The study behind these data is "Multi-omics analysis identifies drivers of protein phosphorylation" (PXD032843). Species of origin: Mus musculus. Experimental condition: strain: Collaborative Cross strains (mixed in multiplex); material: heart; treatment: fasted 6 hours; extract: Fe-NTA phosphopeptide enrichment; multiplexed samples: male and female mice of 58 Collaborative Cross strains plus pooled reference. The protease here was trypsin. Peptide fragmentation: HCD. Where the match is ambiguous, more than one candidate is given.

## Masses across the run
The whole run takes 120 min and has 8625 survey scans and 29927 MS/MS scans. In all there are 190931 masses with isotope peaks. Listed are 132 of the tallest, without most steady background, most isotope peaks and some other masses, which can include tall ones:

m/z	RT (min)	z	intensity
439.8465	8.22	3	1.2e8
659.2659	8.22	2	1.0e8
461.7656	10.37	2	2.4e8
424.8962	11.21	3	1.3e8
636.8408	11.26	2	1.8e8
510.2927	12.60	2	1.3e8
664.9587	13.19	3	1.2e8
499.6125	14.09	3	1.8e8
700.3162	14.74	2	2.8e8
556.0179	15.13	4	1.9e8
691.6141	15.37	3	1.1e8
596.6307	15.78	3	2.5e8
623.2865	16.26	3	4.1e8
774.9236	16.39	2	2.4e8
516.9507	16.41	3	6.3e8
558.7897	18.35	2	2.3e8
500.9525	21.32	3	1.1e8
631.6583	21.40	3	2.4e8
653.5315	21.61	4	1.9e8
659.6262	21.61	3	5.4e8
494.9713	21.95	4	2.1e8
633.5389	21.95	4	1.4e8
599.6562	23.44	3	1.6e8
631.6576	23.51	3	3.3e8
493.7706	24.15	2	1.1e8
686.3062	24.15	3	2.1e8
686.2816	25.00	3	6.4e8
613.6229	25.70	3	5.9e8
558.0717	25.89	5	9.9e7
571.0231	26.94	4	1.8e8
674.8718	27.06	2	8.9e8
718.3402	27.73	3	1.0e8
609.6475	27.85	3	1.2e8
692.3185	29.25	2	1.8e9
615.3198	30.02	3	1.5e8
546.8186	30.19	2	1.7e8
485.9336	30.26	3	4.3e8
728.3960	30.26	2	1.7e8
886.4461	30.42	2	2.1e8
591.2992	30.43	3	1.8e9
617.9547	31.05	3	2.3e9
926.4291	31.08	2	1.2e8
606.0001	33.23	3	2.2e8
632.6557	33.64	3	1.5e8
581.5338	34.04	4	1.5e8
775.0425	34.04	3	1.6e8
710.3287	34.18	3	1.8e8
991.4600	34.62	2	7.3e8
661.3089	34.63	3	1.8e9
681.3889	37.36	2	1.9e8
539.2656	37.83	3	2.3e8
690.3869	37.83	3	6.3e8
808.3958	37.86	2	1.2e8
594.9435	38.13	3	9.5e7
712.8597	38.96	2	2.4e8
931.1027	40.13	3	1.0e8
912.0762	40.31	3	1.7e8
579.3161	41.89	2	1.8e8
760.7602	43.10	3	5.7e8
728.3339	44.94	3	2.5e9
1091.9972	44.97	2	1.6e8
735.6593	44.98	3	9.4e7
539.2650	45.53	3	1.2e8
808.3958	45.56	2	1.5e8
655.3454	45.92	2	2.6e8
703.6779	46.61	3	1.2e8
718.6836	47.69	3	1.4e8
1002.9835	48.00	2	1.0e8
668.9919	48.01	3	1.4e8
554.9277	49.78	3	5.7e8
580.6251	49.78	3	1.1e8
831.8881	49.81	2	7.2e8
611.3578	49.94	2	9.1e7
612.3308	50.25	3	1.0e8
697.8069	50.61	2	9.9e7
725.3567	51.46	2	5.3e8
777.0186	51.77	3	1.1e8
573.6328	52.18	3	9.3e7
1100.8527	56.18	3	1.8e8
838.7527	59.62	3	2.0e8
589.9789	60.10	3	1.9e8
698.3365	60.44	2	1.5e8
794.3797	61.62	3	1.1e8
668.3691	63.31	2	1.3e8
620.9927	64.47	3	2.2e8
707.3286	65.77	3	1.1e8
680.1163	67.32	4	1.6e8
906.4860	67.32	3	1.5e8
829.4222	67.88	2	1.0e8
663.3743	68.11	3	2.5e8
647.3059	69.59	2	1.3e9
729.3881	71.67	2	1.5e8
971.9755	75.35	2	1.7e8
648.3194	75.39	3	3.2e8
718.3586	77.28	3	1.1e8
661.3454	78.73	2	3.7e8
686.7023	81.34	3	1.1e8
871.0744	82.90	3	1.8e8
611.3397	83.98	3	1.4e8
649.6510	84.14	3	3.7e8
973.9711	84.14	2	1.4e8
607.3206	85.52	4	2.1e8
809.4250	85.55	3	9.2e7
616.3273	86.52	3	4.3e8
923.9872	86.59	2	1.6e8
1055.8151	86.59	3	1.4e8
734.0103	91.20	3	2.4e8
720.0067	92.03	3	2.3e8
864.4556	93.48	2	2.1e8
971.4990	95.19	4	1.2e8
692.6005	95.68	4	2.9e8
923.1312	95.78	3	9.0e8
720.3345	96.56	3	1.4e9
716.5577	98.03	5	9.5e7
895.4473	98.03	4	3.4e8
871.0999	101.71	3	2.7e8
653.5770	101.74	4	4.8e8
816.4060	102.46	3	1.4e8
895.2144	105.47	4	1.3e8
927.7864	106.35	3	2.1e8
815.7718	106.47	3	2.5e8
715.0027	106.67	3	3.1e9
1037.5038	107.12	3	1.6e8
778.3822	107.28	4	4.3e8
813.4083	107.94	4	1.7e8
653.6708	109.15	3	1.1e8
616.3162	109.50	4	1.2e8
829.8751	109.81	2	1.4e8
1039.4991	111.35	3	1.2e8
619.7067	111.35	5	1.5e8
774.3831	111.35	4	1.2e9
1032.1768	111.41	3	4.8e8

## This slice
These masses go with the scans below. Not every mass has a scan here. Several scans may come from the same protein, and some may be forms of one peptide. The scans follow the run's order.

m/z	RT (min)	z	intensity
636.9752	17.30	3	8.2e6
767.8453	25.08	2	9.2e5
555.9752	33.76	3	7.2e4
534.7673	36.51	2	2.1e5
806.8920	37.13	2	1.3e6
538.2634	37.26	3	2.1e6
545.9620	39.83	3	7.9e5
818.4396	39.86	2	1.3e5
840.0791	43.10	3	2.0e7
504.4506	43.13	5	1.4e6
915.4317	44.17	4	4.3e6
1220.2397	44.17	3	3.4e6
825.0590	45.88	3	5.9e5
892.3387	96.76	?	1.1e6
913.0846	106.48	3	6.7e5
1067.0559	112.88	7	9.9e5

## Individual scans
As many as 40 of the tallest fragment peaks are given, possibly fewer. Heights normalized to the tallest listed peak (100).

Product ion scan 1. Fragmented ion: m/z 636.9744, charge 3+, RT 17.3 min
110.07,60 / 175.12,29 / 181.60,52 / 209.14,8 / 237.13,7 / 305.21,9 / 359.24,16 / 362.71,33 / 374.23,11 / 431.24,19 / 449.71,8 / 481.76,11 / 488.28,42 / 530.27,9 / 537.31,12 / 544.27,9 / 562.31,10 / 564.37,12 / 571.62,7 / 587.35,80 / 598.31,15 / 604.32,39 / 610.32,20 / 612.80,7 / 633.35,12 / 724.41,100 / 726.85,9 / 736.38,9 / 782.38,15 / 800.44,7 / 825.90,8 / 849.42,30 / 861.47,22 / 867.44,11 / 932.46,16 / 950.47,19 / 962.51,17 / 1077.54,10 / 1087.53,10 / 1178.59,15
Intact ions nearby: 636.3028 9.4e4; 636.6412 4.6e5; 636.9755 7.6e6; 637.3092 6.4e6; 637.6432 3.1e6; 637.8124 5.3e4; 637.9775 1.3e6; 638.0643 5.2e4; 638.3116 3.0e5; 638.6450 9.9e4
Peptide call: [+304.2071]-S[+79.9663]TSATDTHHVELAR 80%; or [+304.2071]-STS[+79.9663]ATDTHHVELAR 10%; or [+304.2071]-ST[+79.9663]SATDTHHVELAR 5%
From: Branched-chain alpha-ketoacid dehydrogenase kinase (Bckdk, O55028)
Ions assigned (first sequence): [(110.07, "immonium H"), (175.12, "y1"), (209.14, "int HV-CO"), (237.13, "int HV"), (305.21, "intact tag"), (359.24, "y3"), (362.71, "y6++"), (431.24, "y7++"), (481.76, "y8++"), (488.28, "y4"), (530.27, "y9-H2O++"), (544.27, "b8-H3PO4++"), (562.31, "b3-H3PO4"), (587.35, "y5"), (604.32, "precursor-H3PO4+++"), (612.80, "b9-H3PO4++"), (633.35, "b4-H3PO4"), (724.41, "y6"), (726.85, "b11-H3PO4++"), (849.42, "b6-H3PO4"), (861.47, "y7"), (950.47, "b7-H3PO4"), (962.51, "y8"), (1077.54, "y9"), (1087.53, "b8-H3PO4"), (1178.59, "y10")]

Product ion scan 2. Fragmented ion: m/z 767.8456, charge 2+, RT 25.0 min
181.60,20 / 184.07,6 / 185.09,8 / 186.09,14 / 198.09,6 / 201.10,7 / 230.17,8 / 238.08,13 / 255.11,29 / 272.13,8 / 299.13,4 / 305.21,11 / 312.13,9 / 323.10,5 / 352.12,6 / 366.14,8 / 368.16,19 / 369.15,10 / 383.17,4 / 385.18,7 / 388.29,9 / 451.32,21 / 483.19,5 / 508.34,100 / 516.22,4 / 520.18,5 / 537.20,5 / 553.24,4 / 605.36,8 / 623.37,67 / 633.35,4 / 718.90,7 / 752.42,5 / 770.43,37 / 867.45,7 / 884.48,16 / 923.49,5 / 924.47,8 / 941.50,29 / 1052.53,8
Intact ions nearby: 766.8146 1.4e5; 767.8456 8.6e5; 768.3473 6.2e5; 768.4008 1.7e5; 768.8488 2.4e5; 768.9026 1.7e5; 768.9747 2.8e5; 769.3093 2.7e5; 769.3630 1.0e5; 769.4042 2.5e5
Peptide call: [+42.0106]-AANS[+79.9663]QGNFDGK[+304.2071] 99%
From: FUN14 domain-containing protein 2 (Fundc2, Q9D6K8)
Ions assigned: [(185.09, "b2"), (186.09, "int AN"), (299.13, "b3"), (305.21, "intact tag"), (368.16, "b4-H3PO4"), (451.32, "y1"), (508.34, "y2"), (553.24, "b6-H3PO4"), (605.36, "y3-H2O"), (623.37, "y3"), (752.42, "y4-H2O"), (770.43, "y4"), (867.45, "y5-NH3"), (884.48, "y5"), (923.49, "y6-H2O"), (924.47, "y6-NH3"), (941.50, "y6"), (1052.53, "y7-NH3")]

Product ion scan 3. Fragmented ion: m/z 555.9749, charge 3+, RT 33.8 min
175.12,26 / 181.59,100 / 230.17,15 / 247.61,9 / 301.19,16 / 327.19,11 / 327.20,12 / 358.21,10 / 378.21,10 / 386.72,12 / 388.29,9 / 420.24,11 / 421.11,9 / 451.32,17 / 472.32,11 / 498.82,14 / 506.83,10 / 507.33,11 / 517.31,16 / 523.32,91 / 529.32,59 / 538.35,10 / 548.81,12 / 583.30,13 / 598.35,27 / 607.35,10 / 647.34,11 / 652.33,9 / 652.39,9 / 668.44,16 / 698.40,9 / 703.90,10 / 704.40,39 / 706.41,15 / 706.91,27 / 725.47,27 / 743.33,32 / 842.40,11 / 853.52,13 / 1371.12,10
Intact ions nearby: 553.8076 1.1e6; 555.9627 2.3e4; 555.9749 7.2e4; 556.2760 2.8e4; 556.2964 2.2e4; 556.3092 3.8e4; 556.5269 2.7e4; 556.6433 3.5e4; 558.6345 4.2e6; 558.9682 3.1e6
Peptide call: [+304.2071]-RAS[+79.9663]NGAGPVVVVR 99%
From: Transcription factor 15 (Tcf15, Q60756)
Ions assigned: [(175.12, "y1"), (301.19, "b3-H3PO4++"), (358.21, "b4-H3PO4++"), (386.72, "b5-H3PO4++"), (472.32, "y4"), (523.32, "precursor-H3PO4+++"), (548.81, "b9-H3PO4++"), (598.35, "b10-H3PO4++"), (647.34, "b10++"), (668.44, "y6"), (725.47, "y7"), (853.52, "y9")]

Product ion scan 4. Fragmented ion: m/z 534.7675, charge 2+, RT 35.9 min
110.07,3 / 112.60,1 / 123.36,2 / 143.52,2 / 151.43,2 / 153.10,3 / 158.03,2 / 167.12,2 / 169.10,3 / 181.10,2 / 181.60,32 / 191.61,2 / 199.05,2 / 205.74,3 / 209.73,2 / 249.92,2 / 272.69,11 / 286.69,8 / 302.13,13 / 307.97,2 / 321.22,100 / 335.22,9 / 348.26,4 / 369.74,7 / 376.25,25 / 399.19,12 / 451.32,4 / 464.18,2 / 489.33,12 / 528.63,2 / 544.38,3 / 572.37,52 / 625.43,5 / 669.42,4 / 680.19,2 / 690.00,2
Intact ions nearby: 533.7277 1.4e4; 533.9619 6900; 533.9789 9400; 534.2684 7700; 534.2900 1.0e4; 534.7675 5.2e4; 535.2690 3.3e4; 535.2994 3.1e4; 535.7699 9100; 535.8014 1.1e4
Peptide call: [+304.2071]-ALT[+79.9663]PPAD 99%
From: PDZ and LIM domain protein 7 (Pdlim7, Q3TJD7)
Ions assigned: [(302.13, "y3"), (348.26, "a1"), (376.25, "b1"), (399.19, "y4"), (489.33, "b2"), (572.37, "b3-H3PO4"), (669.42, "b4-H3PO4")]

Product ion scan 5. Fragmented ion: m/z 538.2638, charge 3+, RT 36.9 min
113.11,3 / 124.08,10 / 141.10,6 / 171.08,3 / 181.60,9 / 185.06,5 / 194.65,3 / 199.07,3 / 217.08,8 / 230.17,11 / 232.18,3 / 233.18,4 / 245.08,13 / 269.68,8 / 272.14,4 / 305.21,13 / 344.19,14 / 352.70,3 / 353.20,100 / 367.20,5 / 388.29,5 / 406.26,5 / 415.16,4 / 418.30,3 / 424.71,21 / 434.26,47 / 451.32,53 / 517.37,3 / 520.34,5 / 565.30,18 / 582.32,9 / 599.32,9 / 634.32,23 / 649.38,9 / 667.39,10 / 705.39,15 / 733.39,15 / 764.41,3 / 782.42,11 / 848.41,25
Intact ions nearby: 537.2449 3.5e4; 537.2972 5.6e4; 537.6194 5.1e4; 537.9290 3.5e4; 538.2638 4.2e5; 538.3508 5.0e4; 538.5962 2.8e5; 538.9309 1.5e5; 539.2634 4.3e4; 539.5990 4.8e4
Peptide call: [+304.2071]-EMS[+79.9663]VDESK[+304.2071] 99%
From: Leiomodin-1 (Lmod1, Q8BVA4)
Ions assigned: [(199.07, "int ES-H2O"), (217.08, "int ES"), (245.08, "int DE"), (269.68, "y2++"), (305.21, "intact tag"), (406.26, "a1"), (434.26, "b1"), (451.32, "y1"), (520.34, "y2-H2O"), (565.30, "b2"), (634.32, "b3-H3PO4"), (649.38, "y3-H2O"), (667.39, "y3"), (733.39, "b4-H3PO4"), (764.41, "y4-H2O"), (782.42, "y4"), (848.41, "b5-H3PO4")]

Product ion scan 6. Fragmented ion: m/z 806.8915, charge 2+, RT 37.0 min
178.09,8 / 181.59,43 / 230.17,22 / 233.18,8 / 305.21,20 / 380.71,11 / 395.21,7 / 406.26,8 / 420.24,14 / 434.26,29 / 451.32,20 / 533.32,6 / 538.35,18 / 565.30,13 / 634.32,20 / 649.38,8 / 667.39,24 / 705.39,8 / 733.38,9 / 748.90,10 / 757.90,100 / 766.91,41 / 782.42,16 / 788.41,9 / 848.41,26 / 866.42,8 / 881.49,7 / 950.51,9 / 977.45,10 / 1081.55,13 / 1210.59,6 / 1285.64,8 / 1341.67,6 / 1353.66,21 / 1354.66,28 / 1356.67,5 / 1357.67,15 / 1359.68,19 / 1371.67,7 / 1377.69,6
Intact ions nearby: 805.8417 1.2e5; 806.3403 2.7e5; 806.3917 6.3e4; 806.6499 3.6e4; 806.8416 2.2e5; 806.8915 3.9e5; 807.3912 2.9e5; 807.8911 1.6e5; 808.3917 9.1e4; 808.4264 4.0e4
The same neutral mass as scan 5, at another charge and at about the same time. Recurring here: scan 5's b1, b2, y1, y3 and y4.
Peptide call: [+304.2071]-EMS[+79.9663]VDESK[+304.2071] 99%
From: Leiomodin-1 (Lmod1, Q8BVA4)
Ions assigned: [(305.21, "intact tag"), (406.26, "a1"), (434.26, "b1"), (451.32, "y1"), (538.35, "y2"), (565.30, "b2"), (634.32, "b3-H3PO4"), (649.38, "y3-H2O"), (667.39, "y3"), (733.38, "b4-H3PO4"), (757.90, "precursor-H3PO4++"), (782.42, "y4"), (848.41, "b5-H3PO4"), (881.49, "y5"), (950.51, "y6-H3PO4"), (977.45, "b6-H3PO4"), (1081.55, "y7-H3PO4")]

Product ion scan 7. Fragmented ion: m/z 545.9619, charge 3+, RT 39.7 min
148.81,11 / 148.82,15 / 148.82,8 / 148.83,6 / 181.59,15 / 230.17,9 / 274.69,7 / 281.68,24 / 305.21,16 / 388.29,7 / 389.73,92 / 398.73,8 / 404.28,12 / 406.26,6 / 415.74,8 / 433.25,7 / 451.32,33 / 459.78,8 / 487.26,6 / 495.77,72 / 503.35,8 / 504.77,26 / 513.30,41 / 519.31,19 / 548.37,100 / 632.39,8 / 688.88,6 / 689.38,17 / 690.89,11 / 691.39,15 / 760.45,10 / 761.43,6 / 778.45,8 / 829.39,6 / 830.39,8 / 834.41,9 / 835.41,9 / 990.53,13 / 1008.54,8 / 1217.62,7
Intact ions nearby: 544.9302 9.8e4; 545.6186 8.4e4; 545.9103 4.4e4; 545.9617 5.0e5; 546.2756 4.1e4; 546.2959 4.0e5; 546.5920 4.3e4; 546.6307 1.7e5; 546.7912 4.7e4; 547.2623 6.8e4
Peptide call: [+304.2071]-TRFS[+79.9663]PDPK[+304.2071] 99%
From: Tetratricopeptide repeat protein 28 (Ttc28, Q80XJ3)
Ions assigned: [(274.69, "y2++"), (281.68, "b2++"), (305.21, "intact tag"), (389.73, "b4-H3PO4++"), (406.26, "b1"), (451.32, "y1"), (495.77, "b6-H3PO4++"), (513.30, "precursor-H3PO4+++"), (548.37, "y2"), (760.45, "y4"), (778.45, "b4-H3PO4"), (990.53, "b6-H3PO4")]

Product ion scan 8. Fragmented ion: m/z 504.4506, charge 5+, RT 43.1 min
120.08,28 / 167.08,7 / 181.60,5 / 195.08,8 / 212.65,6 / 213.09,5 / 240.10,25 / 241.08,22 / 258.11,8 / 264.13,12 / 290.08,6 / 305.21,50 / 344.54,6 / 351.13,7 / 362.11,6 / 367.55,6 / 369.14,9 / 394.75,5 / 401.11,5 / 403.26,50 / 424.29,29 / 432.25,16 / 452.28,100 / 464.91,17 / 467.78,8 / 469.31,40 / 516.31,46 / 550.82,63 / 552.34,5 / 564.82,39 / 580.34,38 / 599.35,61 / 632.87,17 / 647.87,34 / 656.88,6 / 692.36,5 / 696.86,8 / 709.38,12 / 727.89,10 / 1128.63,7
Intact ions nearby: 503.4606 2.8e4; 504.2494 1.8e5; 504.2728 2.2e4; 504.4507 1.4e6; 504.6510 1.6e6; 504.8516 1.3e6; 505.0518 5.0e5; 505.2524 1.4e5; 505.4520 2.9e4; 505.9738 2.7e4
Peptide call: [+304.2071]-FQEQEC[+57.0215]PPS[+79.9663]PEPTRK[+304.2071] 99%
From: Ras-related protein R-Ras2 (Rras2, P62071)
Ions assigned: [(120.08, "immonium F"), (240.10, "int QE-H2O"), (258.11, "int QE"), (290.08, "int EC[+57.0215]"), (305.21, "intact tag"), (344.54, "y6+++"), (362.11, "int PPS[+79.9663]"), (394.75, "y4-NH3++"), (403.26, "y4++"), (424.29, "a1"), (452.28, "b1"), (464.91, "y9+++"), (467.78, "y5++"), (516.31, "y6++"), (550.82, "y7-H3PO4++"), (552.34, "a2"), (580.34, "b2"), (599.35, "y8-H3PO4++"), (647.87, "y9-H3PO4++"), (692.36, "b3-NH3"), (696.86, "y9++"), (709.38, "b3"), (727.89, "y10-H3PO4++")]

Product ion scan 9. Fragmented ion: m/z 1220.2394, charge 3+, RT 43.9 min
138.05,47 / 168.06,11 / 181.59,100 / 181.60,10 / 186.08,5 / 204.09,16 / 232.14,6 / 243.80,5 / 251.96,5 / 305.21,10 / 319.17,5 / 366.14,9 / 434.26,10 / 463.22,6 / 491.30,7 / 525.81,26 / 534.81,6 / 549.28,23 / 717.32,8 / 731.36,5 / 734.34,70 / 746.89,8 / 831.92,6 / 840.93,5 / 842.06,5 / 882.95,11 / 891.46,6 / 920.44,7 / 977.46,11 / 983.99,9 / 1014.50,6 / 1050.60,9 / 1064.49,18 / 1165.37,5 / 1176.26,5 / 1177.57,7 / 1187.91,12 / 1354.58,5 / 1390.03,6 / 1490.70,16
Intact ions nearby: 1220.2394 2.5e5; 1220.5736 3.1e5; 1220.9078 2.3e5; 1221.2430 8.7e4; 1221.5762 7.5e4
Peptide call: [+304.2071]-EDK[+304.2071]S[+79.9663]PSEESTTTTSPESISGSVPSSGSSGR 95%
From: UV excision repair protein RAD23 homolog A (Rad23a, P54726)
Ions assigned: [(232.14, "y2"), (305.21, "intact tag"), (319.17, "y3"), (434.26, "b1"), (463.22, "y5"), (491.30, "b3++"), (525.81, "b4-H3PO4++"), (549.28, "b2"), (717.32, "y8-NH3"), (731.36, "b7++"), (734.34, "y8"), (746.89, "b8-H3PO4++"), (840.93, "b10-H3PO4++"), (891.46, "b11-H3PO4++"), (920.44, "y10"), (977.46, "y11"), (1050.60, "b4-H3PO4"), (1064.49, "y12"), (1177.57, "y13"), (1490.70, "y16")]

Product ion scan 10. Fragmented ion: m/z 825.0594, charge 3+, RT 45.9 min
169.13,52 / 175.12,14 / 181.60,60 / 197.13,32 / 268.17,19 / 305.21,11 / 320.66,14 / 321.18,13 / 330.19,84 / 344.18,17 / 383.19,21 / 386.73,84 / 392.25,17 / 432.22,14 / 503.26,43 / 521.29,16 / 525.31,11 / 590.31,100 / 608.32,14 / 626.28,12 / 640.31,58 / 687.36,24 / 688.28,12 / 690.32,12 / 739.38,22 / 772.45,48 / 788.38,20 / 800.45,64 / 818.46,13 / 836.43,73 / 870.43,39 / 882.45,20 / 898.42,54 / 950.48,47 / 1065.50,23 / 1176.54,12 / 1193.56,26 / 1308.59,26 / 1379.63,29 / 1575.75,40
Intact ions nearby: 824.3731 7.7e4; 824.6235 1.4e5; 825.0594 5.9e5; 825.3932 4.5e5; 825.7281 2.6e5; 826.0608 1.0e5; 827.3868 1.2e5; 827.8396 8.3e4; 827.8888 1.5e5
Peptide call: [+304.2071]-SES[+79.9663]PIPVADQDNPVHAQER 99%
From: Zinc finger BED domain-containing protein 6 (Zbed6, D2EAC2)
Ions assigned: [(169.13, "int PV-CO"), (175.12, "y1"), (197.13, "int PV"), (268.17, "int PVA"), (305.21, "intact tag"), (320.66, "y5++"), (383.19, "int PVAD"), (392.25, "b1"), (432.22, "y3"), (503.26, "y4"), (521.29, "b2"), (590.31, "b3-H3PO4"), (626.28, "int PVADQD"), (640.31, "y5"), (687.36, "b4-H3PO4"), (688.28, "b3"), (690.32, "y12++"), (739.38, "y6"), (788.38, "y14++"), (800.45, "b5-H3PO4"), (836.43, "y7"), (870.43, "a5"), (898.42, "b5"), (950.48, "y8"), (1065.50, "y9"), (1176.54, "y10-NH3"), (1193.56, "y10"), (1308.59, "y11"), (1379.63, "y12"), (1575.75, "y14")]

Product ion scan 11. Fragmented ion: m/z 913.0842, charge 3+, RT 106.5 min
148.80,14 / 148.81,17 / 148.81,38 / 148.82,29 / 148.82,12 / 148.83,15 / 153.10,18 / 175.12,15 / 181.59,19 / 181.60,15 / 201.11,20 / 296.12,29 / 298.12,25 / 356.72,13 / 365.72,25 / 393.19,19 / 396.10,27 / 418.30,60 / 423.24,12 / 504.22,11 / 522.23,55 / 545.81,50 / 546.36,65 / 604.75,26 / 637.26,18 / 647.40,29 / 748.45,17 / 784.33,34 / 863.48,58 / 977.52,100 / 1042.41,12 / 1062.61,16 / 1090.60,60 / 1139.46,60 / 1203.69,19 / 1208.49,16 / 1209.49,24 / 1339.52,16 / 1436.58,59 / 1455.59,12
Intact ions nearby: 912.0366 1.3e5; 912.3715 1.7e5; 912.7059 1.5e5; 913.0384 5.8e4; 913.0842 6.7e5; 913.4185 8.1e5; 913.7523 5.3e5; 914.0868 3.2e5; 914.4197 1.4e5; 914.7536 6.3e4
Peptide call: [+304.2071]-LQTTDNLLPMS[+79.9663]PEEFDEMSR 99%
From: Signal transducer and activator of transcription 1 (Stat1, P42225)
Ions assigned: [(175.12, "y1"), (393.19, "y3"), (396.10, "int PMS[+79.9663]"), (418.30, "b1"), (504.22, "y4-H2O"), (522.23, "y4"), (546.36, "b2"), (604.75, "y10-H3PO4++"), (637.26, "y5"), (647.40, "b3"), (748.45, "b4"), (784.33, "y6"), (863.48, "b5"), (977.52, "b6"), (1042.41, "y8"), (1062.61, "a7"), (1090.60, "b7"), (1139.46, "y9"), (1203.69, "b8"), (1208.49, "y10-H3PO4"), (1209.49, "y10-H3PO4 13C"), (1339.52, "y11-H3PO4"), (1436.58, "y12-H3PO4")]

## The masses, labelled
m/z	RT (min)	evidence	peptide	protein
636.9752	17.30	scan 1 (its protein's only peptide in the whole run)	[+304.2071]-S[+79.9663]TSATDTHHVELAR (site uncertain)	Bckdk (rests on one peptide)
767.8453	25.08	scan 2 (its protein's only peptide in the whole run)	[+42.0106]-AANS[+79.9663]QGNFDGK[+304.2071]	Fundc2 (rests on one peptide)
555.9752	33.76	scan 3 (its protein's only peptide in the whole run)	[+304.2071]-RAS[+79.9663]NGAGPVVVVR	Tcf15 (rests on one peptide)
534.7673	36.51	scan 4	[+304.2071]-ALT[+79.9663]PPAD	Pdlim7
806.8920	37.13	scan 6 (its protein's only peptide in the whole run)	[+304.2071]-EMS[+79.9663]VDESK[+304.2071]	Lmod1 (rests on one peptide)
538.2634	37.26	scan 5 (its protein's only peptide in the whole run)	[+304.2071]-EMS[+79.9663]VDESK[+304.2071]	Lmod1 (rests on one peptide)
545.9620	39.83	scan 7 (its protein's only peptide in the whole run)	[+304.2071]-TRFS[+79.9663]PDPK[+304.2071]	Ttc28 (rests on one peptide)
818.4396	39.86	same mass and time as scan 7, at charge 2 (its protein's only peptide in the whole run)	[+304.2071]-TRFS[+79.9663]PDPK[+304.2071]	Ttc28 (rests on one peptide)
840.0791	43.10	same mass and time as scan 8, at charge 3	[+304.2071]-FQEQEC[+57.0215]PPS[+79.9663]PEPTRK[+304.2071]	Rras2
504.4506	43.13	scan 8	[+304.2071]-FQEQEC[+57.0215]PPS[+79.9663]PEPTRK[+304.2071]	Rras2
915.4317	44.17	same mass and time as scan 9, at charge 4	[+304.2071]-EDK[+304.2071]S[+79.9663]PSEESTTTTSPESISGSVPSSGSSGR	Rad23a
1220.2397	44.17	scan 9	[+304.2071]-EDK[+304.2071]S[+79.9663]PSEESTTTTSPESISGSVPSSGSSGR	Rad23a
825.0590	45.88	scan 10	[+304.2071]-SES[+79.9663]PIPVADQDNPVHAQER	Zbed6
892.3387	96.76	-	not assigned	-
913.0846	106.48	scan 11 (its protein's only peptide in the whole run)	[+304.2071]-LQTTDNLLPMS[+79.9663]PEEFDEMSR	Stat1 (rests on one peptide)
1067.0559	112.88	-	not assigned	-